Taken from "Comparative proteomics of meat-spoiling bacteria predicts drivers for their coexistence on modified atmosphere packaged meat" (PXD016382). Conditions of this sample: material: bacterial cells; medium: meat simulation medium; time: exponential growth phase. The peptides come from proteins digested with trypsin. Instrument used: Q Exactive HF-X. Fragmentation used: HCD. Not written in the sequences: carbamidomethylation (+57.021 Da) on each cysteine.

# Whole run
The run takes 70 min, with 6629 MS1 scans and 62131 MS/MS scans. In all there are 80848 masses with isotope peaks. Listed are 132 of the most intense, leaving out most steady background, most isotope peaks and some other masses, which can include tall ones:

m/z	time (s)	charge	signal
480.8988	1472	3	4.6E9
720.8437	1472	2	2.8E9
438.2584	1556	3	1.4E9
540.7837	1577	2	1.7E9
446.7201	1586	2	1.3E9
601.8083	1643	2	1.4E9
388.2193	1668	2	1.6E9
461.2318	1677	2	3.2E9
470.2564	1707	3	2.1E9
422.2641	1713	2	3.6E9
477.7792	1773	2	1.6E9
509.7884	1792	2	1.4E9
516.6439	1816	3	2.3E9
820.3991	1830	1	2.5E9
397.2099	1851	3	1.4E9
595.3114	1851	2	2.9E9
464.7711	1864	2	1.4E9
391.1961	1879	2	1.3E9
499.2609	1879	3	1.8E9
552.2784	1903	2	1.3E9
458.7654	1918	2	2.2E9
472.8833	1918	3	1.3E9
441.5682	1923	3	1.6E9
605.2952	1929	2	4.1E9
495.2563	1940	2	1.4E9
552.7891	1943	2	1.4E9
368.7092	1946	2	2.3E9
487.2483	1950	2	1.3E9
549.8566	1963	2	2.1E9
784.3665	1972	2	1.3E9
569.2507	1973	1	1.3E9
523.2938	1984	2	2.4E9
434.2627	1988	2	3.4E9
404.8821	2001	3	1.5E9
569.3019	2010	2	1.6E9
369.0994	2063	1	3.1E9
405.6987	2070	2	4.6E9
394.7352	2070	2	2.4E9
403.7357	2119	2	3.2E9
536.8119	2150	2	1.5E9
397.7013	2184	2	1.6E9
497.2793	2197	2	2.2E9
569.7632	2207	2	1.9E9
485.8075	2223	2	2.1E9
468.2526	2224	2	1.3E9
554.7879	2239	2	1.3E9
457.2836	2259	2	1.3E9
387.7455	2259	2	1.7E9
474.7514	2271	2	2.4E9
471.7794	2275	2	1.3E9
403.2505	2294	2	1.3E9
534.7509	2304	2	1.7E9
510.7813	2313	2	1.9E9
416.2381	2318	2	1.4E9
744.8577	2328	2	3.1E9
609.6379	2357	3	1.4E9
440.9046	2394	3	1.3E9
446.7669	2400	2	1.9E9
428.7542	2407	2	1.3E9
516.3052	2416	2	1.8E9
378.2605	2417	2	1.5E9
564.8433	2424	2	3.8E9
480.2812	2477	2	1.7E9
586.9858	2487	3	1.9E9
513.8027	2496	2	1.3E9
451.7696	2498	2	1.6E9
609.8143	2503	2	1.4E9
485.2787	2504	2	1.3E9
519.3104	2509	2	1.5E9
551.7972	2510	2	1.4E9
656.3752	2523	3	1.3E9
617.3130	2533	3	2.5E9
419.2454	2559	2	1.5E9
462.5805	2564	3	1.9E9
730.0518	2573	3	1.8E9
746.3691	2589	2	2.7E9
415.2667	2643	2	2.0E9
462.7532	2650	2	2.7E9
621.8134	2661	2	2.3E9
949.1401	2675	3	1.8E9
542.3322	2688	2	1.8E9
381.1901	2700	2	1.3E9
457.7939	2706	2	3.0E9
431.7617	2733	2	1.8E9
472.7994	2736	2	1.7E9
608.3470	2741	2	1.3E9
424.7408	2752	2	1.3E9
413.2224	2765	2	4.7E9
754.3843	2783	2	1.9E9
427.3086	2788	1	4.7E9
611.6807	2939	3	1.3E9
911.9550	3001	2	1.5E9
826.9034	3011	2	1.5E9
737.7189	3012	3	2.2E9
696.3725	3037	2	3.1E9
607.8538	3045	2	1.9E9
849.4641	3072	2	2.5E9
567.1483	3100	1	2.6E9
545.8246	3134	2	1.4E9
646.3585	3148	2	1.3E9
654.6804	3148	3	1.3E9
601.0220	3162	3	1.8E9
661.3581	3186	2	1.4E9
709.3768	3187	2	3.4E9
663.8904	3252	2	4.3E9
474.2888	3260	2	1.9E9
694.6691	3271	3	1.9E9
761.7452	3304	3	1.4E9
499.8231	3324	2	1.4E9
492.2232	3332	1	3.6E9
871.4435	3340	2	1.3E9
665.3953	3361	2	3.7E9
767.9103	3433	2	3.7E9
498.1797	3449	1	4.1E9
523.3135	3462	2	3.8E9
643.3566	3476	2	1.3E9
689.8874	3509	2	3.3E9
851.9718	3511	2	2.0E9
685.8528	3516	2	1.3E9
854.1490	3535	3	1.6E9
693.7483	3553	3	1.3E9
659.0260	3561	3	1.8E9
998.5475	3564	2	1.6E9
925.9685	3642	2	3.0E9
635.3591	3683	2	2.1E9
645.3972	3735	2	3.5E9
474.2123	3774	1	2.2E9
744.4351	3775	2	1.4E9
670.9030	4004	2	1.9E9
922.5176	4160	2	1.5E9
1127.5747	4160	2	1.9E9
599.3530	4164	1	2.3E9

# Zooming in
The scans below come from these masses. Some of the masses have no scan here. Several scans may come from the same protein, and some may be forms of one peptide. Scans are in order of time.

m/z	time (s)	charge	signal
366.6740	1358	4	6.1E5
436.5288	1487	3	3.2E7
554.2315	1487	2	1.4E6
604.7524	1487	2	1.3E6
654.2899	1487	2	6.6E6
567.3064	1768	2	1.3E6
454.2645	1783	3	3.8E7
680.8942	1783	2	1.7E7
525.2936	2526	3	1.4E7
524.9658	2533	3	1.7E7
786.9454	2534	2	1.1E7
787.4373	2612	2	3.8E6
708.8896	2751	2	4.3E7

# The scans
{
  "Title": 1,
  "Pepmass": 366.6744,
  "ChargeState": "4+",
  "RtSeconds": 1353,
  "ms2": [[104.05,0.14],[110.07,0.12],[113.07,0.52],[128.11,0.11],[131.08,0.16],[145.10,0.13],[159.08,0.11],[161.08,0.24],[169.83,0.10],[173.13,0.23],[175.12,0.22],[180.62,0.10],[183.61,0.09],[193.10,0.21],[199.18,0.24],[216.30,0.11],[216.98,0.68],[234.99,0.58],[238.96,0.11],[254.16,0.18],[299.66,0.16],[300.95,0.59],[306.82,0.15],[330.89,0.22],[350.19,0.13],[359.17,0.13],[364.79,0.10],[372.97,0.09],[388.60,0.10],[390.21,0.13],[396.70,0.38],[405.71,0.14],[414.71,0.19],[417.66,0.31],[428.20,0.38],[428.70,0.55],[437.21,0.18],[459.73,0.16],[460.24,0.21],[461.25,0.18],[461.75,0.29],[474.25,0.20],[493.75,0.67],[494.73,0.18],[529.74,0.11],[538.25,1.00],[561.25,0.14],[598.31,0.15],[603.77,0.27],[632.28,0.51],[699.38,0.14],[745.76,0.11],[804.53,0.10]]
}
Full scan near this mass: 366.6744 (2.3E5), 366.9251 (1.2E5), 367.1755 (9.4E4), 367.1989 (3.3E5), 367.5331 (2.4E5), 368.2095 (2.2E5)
Interpretation: VTGMSCEHCVKR (confident)
Protein: Copper chaperone CopZ (RAK27_05975, A0AAW9K1G3)
Marked peaks:
immonium M: 104.05
immonium H: 110.07
a2: 173.13
y1: 175.12
y5(2+): 350.19
y8(3+): 359.17
y6-H2O(2+): 405.71
y6(2+): 414.71
y7(2+): 494.73
y8-NH3(2+): 529.74
y8(2+): 538.25
y9(2+): 603.77
y10(2+): 632.28
y5: 699.38

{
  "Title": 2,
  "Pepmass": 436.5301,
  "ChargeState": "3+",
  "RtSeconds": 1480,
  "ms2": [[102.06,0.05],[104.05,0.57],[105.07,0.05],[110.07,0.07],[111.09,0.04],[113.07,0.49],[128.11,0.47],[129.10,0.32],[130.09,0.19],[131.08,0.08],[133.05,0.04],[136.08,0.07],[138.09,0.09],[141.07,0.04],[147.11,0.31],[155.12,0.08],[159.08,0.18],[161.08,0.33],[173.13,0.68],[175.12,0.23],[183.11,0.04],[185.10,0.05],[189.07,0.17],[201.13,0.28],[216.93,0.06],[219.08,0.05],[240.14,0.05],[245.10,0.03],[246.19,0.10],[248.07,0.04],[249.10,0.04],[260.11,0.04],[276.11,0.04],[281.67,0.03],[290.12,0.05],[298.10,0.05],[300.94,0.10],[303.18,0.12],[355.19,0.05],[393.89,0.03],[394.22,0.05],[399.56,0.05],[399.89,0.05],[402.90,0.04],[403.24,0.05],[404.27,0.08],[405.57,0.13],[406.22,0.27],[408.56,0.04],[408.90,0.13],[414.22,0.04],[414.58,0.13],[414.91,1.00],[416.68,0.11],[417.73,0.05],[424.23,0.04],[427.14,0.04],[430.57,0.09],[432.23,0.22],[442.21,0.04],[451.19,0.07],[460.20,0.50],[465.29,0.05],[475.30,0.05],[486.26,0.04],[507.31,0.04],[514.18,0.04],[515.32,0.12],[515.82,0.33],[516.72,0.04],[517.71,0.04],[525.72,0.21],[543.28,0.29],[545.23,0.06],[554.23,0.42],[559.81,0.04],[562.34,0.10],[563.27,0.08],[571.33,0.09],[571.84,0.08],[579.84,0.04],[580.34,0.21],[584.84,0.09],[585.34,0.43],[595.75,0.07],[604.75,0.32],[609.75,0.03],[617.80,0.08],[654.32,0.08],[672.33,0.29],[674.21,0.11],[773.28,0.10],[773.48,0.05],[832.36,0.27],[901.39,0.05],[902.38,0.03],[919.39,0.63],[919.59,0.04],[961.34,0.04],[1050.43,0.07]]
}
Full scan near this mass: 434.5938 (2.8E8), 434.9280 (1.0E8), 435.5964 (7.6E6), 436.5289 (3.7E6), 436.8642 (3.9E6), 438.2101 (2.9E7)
Relative to scan 1, this peptide measures about 156.10 Da lighter. Shifted by that mass, divided by the ion's charge: scan 1's y5 to 543.28 (y4 here), y7(2+) to 416.68 (y6(2+) here), y8(2+) to 460.20 (y7(2+) here), y9(2+) to 525.72 (y8(2+) here), y10(2+) to 554.23 (y9(2+) here).
Interpretation: VTGMSCEHCVK (confident)
Protein: Copper chaperone CopZ (RAK27_05975, A0AAW9K1G3)
Marked peaks:
immonium E: 102.06
immonium M: 104.05
immonium H: 110.07
y1-H2O: 129.10
y1-NH3: 130.09
immonium C(cam): 133.05
y1: 147.11
a2: 173.13
b2-H2O: 183.11
b2: 201.13
b3-H2O: 240.14
y2: 246.19
GMS internal: 276.11
TGM internal: 290.12
y3: 406.22
y6(2+): 416.68
CEH internal: 427.14
y7-H2O(2+): 451.19
y7(2+): 460.20
SCEH internal: 514.18
y8-H2O(2+): 516.72
y8(2+): 525.72
y4: 543.28
y9-H2O(2+): 545.23
y9(2+): 554.23
y10-H2O(2+): 595.75
y10(2+): 604.75
y5: 672.33
y6: 832.36
y7-H2O: 901.39
y7: 919.39
y8: 1050.43

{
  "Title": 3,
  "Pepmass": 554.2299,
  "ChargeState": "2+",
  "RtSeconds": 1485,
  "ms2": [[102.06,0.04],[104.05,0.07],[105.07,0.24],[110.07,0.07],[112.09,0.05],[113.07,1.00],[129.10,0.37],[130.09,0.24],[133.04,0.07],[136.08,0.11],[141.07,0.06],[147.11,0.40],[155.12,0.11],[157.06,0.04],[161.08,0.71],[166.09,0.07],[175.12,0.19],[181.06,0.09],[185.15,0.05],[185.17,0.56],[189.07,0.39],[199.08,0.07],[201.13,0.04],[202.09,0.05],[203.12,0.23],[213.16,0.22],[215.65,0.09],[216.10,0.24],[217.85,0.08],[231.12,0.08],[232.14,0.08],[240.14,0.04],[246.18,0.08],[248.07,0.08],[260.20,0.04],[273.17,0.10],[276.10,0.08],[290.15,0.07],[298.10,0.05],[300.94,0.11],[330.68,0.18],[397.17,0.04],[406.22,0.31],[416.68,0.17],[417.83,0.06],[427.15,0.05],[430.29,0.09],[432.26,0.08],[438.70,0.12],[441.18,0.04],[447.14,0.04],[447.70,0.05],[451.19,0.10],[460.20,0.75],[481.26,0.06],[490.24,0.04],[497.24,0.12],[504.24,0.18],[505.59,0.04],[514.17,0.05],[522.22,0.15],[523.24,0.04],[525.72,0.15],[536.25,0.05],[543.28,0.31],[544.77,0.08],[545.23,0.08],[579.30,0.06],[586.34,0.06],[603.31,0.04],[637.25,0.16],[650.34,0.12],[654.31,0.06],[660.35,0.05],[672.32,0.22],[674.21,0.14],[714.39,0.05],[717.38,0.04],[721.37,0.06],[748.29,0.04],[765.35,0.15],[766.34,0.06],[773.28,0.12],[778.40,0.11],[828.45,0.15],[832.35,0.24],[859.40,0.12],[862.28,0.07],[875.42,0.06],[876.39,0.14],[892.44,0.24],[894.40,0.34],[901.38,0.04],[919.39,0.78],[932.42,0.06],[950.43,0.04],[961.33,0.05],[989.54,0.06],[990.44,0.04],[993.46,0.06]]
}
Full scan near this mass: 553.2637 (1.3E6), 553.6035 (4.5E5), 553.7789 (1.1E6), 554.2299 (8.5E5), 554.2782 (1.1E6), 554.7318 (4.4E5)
Against scan 2, this peptide measures about 200.12 Da lighter. The peaks in common include that scan's y3, y4, y5, y6, y6(2+), y7, y7(2+) and y8(2+).
Interpretation: GMSCEHCVK (confident)
Protein: Copper chaperone CopZ (RAK27_05975, A0AAW9K1G3)
Marked peaks:
immonium E: 102.06
immonium M: 104.05
immonium H: 110.07
y1-H2O: 129.10
y1-NH3: 130.09
immonium C(cam): 133.04
y1: 147.11
a2: 161.08
b2: 189.07
y2: 246.18
b3: 276.10
HCV internal: 397.17
y3: 406.22
y6(2+): 416.68
CEH internal: 427.15
y7-H2O(2+): 451.19
y7(2+): 460.20
SCEH internal: 514.17
y8(2+): 525.72
y4: 543.28
precursor-H2O(2+): 545.23
y5-H2O: 654.31
y5: 672.32
y6: 832.35
b7: 862.28
y7-H2O: 901.38
y7: 919.39

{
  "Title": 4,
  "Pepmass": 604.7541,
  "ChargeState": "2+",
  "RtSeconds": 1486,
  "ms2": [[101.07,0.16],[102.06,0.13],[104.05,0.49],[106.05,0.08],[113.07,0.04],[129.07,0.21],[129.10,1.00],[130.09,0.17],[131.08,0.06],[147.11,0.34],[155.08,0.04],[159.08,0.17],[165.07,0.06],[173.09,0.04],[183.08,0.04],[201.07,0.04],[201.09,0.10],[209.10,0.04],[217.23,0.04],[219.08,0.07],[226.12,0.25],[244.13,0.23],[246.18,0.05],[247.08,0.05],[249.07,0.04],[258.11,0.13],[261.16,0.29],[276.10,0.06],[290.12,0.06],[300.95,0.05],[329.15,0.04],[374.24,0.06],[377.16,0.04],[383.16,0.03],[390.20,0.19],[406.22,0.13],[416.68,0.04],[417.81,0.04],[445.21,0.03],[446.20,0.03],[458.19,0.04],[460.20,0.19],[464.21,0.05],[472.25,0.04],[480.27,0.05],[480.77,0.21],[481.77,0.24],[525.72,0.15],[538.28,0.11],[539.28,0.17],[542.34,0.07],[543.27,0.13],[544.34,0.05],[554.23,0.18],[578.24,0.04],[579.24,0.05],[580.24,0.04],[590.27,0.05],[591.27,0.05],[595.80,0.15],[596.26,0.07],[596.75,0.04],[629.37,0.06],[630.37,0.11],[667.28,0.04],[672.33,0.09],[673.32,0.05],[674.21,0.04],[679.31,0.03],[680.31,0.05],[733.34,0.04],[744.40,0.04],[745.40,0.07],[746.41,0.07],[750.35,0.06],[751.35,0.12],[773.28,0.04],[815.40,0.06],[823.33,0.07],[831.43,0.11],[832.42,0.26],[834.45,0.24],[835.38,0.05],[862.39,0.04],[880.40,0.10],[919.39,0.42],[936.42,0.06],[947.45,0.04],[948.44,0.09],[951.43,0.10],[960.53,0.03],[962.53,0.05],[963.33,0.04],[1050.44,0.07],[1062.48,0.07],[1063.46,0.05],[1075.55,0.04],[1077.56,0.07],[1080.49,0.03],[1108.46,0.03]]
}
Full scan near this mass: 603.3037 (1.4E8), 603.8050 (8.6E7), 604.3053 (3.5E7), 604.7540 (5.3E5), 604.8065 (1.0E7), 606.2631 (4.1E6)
Relative to scan 2, the neutral mass is about 99.07 Da lighter. The two peak together, so the shorter may have broken off the longer in the ion source. Shared peaks include that scan's y3, y5, y6(2+), y7, y7(2+), y8, y8(2+) and y9(2+).
Interpretation: TGMSCEHCVK (confident)
Protein: Copper chaperone CopZ (RAK27_05975, A0AAW9K1G3)
Marked peaks:
immonium E: 102.06
immonium M: 104.05
y1-H2O: 129.10
y1-NH3: 130.09
a2: 131.08
y1: 147.11
b2: 159.08
y2: 246.18
GMS internal: 276.10
b3: 290.12
y3: 406.22
y6(2+): 416.68
y7(2+): 460.20
y8(2+): 525.72
y9(2+): 554.23
y5: 672.33
y7: 919.39
b8: 963.33
y8: 1050.44

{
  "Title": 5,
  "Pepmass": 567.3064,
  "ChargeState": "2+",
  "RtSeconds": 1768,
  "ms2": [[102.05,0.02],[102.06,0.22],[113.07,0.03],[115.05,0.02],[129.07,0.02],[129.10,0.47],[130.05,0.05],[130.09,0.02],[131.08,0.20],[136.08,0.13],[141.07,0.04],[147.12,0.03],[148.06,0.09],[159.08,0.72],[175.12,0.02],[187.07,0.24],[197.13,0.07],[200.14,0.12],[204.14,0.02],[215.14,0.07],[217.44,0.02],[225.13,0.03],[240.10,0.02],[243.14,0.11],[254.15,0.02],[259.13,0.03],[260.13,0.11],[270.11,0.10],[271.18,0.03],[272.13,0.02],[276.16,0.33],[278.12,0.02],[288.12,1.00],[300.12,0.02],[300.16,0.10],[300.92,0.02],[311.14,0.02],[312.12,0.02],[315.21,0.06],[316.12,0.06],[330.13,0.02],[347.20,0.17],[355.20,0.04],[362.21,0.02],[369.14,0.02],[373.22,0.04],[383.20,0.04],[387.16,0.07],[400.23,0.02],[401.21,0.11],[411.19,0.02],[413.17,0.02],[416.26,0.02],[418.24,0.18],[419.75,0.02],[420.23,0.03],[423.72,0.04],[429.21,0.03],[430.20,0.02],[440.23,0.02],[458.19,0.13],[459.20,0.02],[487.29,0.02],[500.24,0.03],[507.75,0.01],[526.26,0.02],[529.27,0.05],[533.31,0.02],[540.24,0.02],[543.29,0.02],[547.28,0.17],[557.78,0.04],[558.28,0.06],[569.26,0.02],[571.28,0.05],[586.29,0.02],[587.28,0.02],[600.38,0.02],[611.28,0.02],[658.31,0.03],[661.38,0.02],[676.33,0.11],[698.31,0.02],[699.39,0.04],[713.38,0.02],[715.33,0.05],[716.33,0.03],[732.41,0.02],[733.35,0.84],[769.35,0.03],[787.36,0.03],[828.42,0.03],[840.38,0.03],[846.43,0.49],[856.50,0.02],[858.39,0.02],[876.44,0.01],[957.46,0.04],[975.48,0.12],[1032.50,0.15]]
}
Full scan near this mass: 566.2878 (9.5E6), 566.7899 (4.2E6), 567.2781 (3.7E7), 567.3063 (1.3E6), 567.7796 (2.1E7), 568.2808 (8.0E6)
Interpretation: YNQQLATPAK (possible)
Protein: Copper chaperone CopZ (RAK27_05975, A0AAW9K1G3), if the peptide is right
Marked peaks:
y1-H2O: 129.10
y1-NH3: 130.09
immonium Y: 136.08
y1: 147.12
y2-H2O: 200.14
b2: 278.12
y3: 315.21
y4: 416.26
y8-H2O(2+): 419.75
y5: 487.29
y6: 600.38
y8: 856.50
Probable second peptide in the scan: TGELGEEAAKE, charge 2, m/z 567.28; its peaks: y1 148.06, b2 159.08, y2 276.16, b3 288.12, y3 347.20, b4 401.21, y4 418.24, y5 547.28, y6 676.33, y7 733.35, b8 787.36, y8 846.43, y9 975.48, y10 1032.50

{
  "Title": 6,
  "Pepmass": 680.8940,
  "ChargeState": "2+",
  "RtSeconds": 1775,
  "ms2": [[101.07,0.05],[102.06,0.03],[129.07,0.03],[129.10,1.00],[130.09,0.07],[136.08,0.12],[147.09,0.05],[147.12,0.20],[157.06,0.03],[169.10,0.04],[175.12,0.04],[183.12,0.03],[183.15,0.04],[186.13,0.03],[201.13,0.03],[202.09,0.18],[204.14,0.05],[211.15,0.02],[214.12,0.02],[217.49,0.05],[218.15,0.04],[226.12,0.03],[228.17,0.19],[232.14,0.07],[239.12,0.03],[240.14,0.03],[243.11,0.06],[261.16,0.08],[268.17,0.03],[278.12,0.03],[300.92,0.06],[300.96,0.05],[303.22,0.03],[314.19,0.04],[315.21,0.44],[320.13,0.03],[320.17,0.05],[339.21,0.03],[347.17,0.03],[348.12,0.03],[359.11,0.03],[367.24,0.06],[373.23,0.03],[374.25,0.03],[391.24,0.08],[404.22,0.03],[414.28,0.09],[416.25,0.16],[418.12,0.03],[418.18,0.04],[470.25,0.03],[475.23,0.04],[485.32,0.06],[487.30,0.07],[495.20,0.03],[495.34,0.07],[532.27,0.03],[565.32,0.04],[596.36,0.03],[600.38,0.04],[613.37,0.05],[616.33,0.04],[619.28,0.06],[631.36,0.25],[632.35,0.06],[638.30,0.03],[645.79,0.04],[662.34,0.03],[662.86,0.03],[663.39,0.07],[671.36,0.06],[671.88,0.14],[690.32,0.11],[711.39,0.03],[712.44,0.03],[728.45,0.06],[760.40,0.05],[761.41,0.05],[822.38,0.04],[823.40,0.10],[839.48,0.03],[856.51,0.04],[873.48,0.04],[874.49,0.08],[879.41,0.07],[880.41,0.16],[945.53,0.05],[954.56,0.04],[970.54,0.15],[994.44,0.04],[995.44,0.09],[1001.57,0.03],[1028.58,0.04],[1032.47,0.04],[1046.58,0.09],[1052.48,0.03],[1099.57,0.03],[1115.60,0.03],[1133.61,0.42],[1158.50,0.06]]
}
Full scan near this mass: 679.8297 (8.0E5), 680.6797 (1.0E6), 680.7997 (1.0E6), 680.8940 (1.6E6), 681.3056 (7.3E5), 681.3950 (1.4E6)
Interpretation: VKYNQQLATPAK (confident)
Protein: Copper chaperone CopZ (RAK27_05975, A0AAW9K1G3)
Marked peaks:
immonium Q: 101.07
y1-H2O: 129.10
y1-NH3: 130.09
immonium Y: 136.08
y1: 147.12
y2-NH3: 201.13
b2-NH3: 211.15
y2: 218.15
b2: 228.17
y3: 315.21
b3-H2O: 373.23
b3: 391.24
y4: 416.25
y5: 487.30
y6: 600.38
y11(2+): 631.36
precursor-H2O(2+): 671.88
y7: 728.45
b6: 761.41
y8-NH3: 839.48
y8: 856.51
b7: 874.49
b8: 945.53
y9: 970.54
b9-H2O: 1028.58
b9: 1046.58
y10-H2O: 1115.60
y10: 1133.61

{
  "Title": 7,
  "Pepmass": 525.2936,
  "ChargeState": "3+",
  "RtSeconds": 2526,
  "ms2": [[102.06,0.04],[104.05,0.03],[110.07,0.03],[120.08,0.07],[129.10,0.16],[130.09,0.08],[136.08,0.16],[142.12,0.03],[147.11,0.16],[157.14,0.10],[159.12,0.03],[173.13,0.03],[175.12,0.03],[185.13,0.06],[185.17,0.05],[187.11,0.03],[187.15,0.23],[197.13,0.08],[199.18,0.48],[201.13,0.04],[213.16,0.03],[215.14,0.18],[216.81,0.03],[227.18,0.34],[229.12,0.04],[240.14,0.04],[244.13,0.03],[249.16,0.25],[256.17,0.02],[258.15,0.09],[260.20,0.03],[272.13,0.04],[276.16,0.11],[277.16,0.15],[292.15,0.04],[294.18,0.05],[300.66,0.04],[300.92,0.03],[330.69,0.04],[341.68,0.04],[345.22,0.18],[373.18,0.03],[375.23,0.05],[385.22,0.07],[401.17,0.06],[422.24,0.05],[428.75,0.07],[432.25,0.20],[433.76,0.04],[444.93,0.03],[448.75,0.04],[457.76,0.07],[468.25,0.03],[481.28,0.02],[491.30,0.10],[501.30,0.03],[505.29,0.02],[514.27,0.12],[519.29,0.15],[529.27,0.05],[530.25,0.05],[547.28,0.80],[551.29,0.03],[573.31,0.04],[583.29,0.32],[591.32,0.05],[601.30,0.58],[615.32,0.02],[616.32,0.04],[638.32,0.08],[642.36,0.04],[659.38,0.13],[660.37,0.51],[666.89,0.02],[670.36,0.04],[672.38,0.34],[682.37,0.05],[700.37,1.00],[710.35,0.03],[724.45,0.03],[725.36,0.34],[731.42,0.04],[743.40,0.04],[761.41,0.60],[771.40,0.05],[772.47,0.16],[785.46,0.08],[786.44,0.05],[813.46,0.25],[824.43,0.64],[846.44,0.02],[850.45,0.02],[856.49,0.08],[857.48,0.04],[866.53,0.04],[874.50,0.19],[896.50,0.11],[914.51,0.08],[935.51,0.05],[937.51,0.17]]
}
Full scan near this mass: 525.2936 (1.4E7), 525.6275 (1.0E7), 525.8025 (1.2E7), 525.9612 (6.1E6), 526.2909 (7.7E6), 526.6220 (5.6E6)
Interpretation: RVEESVLTIN[Deamidated]GVEK (confident)
Protein: Copper chaperone CopZ (RAK27_05975, A0AAW9K1G3)
Marked peaks:
immonium E: 102.06
y1-H2O: 129.10
y1-NH3: 130.09
y1: 147.11
SV-CO internal: 159.12
VL-CO internal: 185.17
SV internal: 187.11
LT-CO internal: 187.15
LT-H2O internal: 197.13
VE-CO internal: 201.13
VL internal: 213.16
LT internal: 215.14
VE internal: 229.12
y2-H2O: 258.15
N[Deamidated]GV internal: 272.13
y2: 276.16
b5-H2O(2+): 292.15
y6(2+): 330.69
b6-H2O(2+): 341.68
y3: 375.23
b3: 385.22
N[Deamidated]GVE internal: 401.17
y8-H2O(2+): 428.75
y4: 432.25
b8-H2O(2+): 448.75
b8(2+): 457.76
b9-H2O(2+): 505.29
b4: 514.27
precursor-H2O(3+): 519.29
y5-H2O: 529.27
y5-NH3: 530.25
y5: 547.28
a5: 573.31
b5-H2O: 583.29
b11-H2O(2+): 591.32
b5: 601.30
y6-H2O: 642.36
y6: 660.37
a6: 672.38
b6-H2O: 682.37
b6: 700.37
y7-H2O: 743.40
y7: 761.41
a7: 785.46
b7: 813.46
y8-H2O: 856.49
y8-NH3: 857.48
y8: 874.50
b8-H2O: 896.50
b8: 914.51

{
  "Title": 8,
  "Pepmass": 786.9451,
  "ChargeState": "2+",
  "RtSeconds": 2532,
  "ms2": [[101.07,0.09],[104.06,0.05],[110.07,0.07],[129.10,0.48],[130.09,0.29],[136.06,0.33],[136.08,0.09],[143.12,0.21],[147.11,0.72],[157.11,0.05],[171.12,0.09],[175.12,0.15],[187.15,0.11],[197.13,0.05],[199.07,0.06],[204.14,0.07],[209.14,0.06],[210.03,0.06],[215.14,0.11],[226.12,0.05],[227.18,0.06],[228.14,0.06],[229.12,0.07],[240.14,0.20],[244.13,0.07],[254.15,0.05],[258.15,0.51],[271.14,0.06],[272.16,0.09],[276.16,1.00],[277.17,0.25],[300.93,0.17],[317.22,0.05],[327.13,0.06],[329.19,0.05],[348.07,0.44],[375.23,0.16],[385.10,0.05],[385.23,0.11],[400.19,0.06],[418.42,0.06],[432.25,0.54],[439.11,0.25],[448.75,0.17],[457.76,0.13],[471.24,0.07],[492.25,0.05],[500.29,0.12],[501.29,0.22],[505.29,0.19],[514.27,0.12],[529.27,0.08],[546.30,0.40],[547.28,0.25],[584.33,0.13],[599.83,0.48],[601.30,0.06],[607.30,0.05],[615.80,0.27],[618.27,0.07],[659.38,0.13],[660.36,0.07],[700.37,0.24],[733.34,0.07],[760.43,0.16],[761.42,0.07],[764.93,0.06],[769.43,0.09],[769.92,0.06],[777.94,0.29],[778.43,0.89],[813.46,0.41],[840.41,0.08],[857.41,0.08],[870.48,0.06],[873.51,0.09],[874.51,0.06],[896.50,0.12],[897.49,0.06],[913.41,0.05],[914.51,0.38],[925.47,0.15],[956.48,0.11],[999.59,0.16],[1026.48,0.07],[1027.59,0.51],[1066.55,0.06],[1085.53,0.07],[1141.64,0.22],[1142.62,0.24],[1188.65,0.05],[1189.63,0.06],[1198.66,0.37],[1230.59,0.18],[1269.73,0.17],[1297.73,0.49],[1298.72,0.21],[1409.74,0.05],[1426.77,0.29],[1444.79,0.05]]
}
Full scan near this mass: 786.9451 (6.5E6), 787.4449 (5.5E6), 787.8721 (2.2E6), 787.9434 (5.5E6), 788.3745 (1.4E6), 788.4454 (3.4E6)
Compared with scan 7, this peptide measures about 0.98 Da lighter. Shared peaks include that scan's b6, b7, b8, b8(2+), y1, y2, y3 and y4. Moved by the same mass: scan 7's y5 to 546.30, y6 to 659.38, y7 to 760.43, y8 to 873.51.
Interpretation: RVEESVLTINGVEK (confident)
Protein: Copper chaperone CopZ (RAK27_05975, A0AAW9K1G3)
Marked peaks:
y1-H2O: 129.10
y1-NH3: 130.09
y1: 147.11
LT-CO internal: 187.15
LT-H2O internal: 197.13
LT internal: 215.14
IN internal: 228.14
VE internal: 229.12
y2-H2O: 258.15
NGV internal: 271.14
y2: 276.16
TIN internal: 329.19
y3: 375.23
b3: 385.23
NGVE internal: 400.19
y4: 432.25
b8-H2O(2+): 448.75
b8(2+): 457.76
b9-H2O(2+): 505.29
b4: 514.27
y5-NH3: 529.27
y5: 546.30
b11(2+): 599.83
b5: 601.30
y6: 659.38
b6: 700.37
y7: 760.43
precursor-H2O(2+): 777.94
precursor-NH3(2+): 778.43
b7: 813.46
y8: 873.51
b8-H2O: 896.50
b8-NH3: 897.49
b8: 914.51
a9: 999.59
b9: 1027.59
b10: 1141.64
y11: 1188.65
b11: 1198.66
a12: 1269.73
b12: 1297.73
b13-NH3: 1409.74
b13: 1426.77

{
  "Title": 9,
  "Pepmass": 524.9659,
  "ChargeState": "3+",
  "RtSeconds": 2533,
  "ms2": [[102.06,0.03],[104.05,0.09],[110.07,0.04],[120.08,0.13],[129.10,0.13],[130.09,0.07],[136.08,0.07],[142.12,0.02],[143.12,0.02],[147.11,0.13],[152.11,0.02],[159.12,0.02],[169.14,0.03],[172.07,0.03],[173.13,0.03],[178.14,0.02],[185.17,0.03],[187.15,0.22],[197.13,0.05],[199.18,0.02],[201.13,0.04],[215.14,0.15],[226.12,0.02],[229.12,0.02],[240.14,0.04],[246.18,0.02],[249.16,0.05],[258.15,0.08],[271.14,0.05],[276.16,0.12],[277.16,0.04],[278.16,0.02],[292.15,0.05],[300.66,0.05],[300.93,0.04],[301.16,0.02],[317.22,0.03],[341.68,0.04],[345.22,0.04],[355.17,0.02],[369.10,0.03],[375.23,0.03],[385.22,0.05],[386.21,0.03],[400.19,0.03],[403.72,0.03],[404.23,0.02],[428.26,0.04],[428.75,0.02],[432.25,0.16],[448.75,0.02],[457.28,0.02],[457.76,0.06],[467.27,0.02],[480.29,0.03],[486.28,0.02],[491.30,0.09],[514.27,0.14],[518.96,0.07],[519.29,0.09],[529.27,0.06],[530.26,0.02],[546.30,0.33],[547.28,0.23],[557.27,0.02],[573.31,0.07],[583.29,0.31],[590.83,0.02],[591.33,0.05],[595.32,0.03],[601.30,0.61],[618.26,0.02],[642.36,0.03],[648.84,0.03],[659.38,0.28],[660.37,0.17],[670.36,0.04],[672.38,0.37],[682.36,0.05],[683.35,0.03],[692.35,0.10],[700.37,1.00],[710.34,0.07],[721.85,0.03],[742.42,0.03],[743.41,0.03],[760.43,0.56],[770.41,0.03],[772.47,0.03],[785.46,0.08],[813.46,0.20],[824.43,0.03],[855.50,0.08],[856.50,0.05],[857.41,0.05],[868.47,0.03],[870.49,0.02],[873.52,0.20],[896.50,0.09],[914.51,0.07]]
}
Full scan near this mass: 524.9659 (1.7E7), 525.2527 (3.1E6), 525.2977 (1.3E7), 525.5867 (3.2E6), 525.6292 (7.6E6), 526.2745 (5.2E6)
The same neutral mass as scan 8, at another charge and at about the same time. Shared peaks include scan 8's y1, y2, y3, y4, y5, y6, y7 and y8.
Interpretation: RVEESVLTINGVEK (confident)
Protein: Copper chaperone CopZ (RAK27_05975, A0AAW9K1G3)
Marked peaks:
immonium E: 102.06
b2-NH3(2+): 120.08
y1-H2O: 129.10
y1-NH3: 130.09
y1: 147.11
NG internal: 172.07
LT-CO internal: 187.15
LT-H2O internal: 197.13
VE-CO internal: 201.13
LT internal: 215.14
VE internal: 229.12
y2-H2O: 258.15
NGV internal: 271.14
y2: 276.16
b5-H2O(2+): 292.15
b5(2+): 301.16
b6-H2O(2+): 341.68
y3: 375.23
b3: 385.22
TING internal: 386.21
NGVE internal: 400.19
y8-H2O(2+): 428.26
y8-NH3(2+): 428.75
y4: 432.25
b8-H2O(2+): 448.75
b8(2+): 457.76
b4: 514.27
precursor-H2O(3+): 518.96
precursor-NH3(3+): 519.29
y5-NH3: 529.27
y5: 546.30
a5: 573.31
b5-H2O: 583.29
b11-H2O(2+): 590.83
b5: 601.30
y6-NH3: 642.36
y6: 659.38
a6: 672.38
b6-H2O: 682.36
b6-NH3: 683.35
b6: 700.37
y7-H2O: 742.42
y7-NH3: 743.41
y7: 760.43
a7: 785.46
b7: 813.46
y8-H2O: 855.50
y8-NH3: 856.50
y8: 873.52
b8-H2O: 896.50
b8: 914.51

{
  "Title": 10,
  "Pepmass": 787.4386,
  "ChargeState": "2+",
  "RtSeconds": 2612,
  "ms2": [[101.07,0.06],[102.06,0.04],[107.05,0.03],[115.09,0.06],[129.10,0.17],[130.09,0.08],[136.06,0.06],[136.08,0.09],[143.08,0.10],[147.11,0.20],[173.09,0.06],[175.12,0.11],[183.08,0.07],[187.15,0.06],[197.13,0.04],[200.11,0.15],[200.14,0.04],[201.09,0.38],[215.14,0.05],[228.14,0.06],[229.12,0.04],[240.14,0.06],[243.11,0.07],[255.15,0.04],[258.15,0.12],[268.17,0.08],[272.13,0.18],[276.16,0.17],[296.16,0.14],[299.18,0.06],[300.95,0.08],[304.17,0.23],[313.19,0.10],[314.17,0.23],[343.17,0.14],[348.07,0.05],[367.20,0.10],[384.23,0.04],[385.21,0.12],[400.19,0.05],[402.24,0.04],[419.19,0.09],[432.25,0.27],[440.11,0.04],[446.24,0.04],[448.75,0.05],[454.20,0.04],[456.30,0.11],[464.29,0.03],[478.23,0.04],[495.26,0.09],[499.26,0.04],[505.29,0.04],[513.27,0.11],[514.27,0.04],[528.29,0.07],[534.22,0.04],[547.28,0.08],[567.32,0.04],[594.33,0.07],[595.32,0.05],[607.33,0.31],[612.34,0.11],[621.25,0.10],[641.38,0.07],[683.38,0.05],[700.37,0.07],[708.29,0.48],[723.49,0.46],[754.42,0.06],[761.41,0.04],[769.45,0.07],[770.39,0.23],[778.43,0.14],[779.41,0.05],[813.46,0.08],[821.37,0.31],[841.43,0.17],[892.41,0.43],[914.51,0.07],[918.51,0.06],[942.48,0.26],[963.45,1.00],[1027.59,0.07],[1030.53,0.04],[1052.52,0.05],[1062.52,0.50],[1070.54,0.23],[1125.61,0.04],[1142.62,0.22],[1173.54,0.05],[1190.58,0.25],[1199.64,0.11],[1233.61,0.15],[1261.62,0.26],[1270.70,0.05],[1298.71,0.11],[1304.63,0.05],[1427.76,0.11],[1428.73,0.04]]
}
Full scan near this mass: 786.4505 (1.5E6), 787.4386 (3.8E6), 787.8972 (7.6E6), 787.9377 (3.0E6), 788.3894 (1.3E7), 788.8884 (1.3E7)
The same neutral mass as scan 7, at another charge. Shared peaks include that scan's b6, b7, b8, y1, y2, y4, y5 and y7.
Interpretation: RVEESVLTIN[Deamidated]GVEK (confident)
Protein: Copper chaperone CopZ (RAK27_05975, A0AAW9K1G3)
Marked peaks:
immonium E: 102.06
y1-H2O: 129.10
y1-NH3: 130.09
y1: 147.11
y2-H2O: 258.15
y2: 276.16
y4: 432.25
b8-H2O(2+): 448.75
b9-H2O(2+): 505.29
b4: 514.27
y5: 547.28
y11(2+): 595.32
b6: 700.37
y7: 761.41
precursor-H2O(2+): 778.43
b7: 813.46
b8: 914.51
b9: 1027.59
b10: 1142.62
b11: 1199.64
b12: 1298.71
b13: 1427.76

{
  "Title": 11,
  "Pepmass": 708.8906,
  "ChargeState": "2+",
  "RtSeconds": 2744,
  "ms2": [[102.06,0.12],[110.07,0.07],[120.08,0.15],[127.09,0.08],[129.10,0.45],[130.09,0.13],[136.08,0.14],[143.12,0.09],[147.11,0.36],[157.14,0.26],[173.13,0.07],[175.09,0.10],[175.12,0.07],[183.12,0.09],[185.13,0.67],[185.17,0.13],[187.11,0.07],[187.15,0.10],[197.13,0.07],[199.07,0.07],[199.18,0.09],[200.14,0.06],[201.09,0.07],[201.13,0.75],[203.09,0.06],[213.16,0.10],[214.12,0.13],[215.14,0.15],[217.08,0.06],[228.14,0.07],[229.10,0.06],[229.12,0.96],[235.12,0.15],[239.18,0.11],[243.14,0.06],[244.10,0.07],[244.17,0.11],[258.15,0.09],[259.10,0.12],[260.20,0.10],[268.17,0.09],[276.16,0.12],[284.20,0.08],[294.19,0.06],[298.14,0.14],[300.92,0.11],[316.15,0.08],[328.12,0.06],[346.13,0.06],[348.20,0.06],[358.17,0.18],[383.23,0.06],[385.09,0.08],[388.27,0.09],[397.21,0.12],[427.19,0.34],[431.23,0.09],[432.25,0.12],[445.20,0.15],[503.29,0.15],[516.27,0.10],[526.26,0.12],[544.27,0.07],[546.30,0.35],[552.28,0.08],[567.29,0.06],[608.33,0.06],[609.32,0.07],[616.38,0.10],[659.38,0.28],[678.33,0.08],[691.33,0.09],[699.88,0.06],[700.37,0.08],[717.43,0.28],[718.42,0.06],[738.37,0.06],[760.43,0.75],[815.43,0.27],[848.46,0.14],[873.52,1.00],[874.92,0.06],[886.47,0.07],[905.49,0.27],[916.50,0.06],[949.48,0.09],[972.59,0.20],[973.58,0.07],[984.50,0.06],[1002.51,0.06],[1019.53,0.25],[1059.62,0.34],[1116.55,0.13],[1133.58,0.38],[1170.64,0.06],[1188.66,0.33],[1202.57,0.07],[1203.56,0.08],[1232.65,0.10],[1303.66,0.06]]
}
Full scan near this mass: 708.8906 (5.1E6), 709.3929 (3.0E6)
Relative to scan 8, this peptide measures about 156.11 Da lighter. Recurring here: scan 8's y1, y2, y4, y5, y6, y7, y8 and y11. Moved by the same mass: that scan's b3 to 229.12 (b2 here), b4 to 358.17 (b3 here), b5 to 445.20 (b4 here), b6 to 544.27 (b5 here).
Interpretation: VEESVLTINGVEK (confident)
Protein: Copper chaperone CopZ (RAK27_05975, A0AAW9K1G3)
Marked peaks:
immonium E: 102.06
y1-H2O: 129.10
y1-NH3: 130.09
y1: 147.11
VL-CO internal: 185.17
SV internal: 187.11
LT-CO internal: 187.15
LT-H2O internal: 197.13
ES-H2O internal: 199.07
IN-CO internal: 200.14
a2: 201.13
VL internal: 213.16
LT internal: 215.14
ES internal: 217.08
IN internal: 228.14
b2: 229.12
y2-H2O: 258.15
EE internal: 259.10
y2: 276.16
ESV-H2O internal: 298.14
ESV internal: 316.15
EES-H2O internal: 328.12
EES internal: 346.13
b3: 358.17
b4-H2O: 427.19
y4: 432.25
b4: 445.20
a5: 516.27
b5-H2O: 526.26
b5: 544.27
y5: 546.30
y6: 659.38
precursor-NH3(2+): 700.37
y7: 760.43
y8: 873.52
y9: 972.59
y10: 1059.62
y11-H2O: 1170.64
y11: 1188.66

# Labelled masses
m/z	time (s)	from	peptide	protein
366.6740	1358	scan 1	VTGMSCEHCVKR	Copper chaperone CopZ (A0AAW9K1G3)
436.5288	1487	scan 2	VTGMSCEHCVK	Copper chaperone CopZ (A0AAW9K1G3)
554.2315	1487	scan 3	GMSCEHCVK	Copper chaperone CopZ (A0AAW9K1G3)
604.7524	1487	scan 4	TGMSCEHCVK	Copper chaperone CopZ (A0AAW9K1G3)
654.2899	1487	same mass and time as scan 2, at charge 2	VTGMSCEHCVK	Copper chaperone CopZ (A0AAW9K1G3)
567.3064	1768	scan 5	YNQQLATPAK (only a guess)	Copper chaperone CopZ (A0AAW9K1G3), if the peptide is right
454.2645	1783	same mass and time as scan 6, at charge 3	VKYNQQLATPAK	Copper chaperone CopZ (A0AAW9K1G3)
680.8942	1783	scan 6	VKYNQQLATPAK	Copper chaperone CopZ (A0AAW9K1G3)
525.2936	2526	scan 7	RVEESVLTIN[Deamidated]GVEK	Copper chaperone CopZ (A0AAW9K1G3)
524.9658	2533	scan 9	RVEESVLTINGVEK	Copper chaperone CopZ (A0AAW9K1G3)
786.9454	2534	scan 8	RVEESVLTINGVEK	Copper chaperone CopZ (A0AAW9K1G3)
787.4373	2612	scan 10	RVEESVLTIN[Deamidated]GVEK	Copper chaperone CopZ (A0AAW9K1G3)
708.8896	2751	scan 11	VEESVLTINGVEK	Copper chaperone CopZ (A0AAW9K1G3)

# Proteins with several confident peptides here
- Scans 1, 2, 3, 4, 6, 7, 8, 9, 10 and 11: 7 peptides of Copper chaperone CopZ (RAK27_05975, A0AAW9K1G3). These scans cover residues 8-32 and 44-55 of its 71 residues. Scan 5 may belong here too.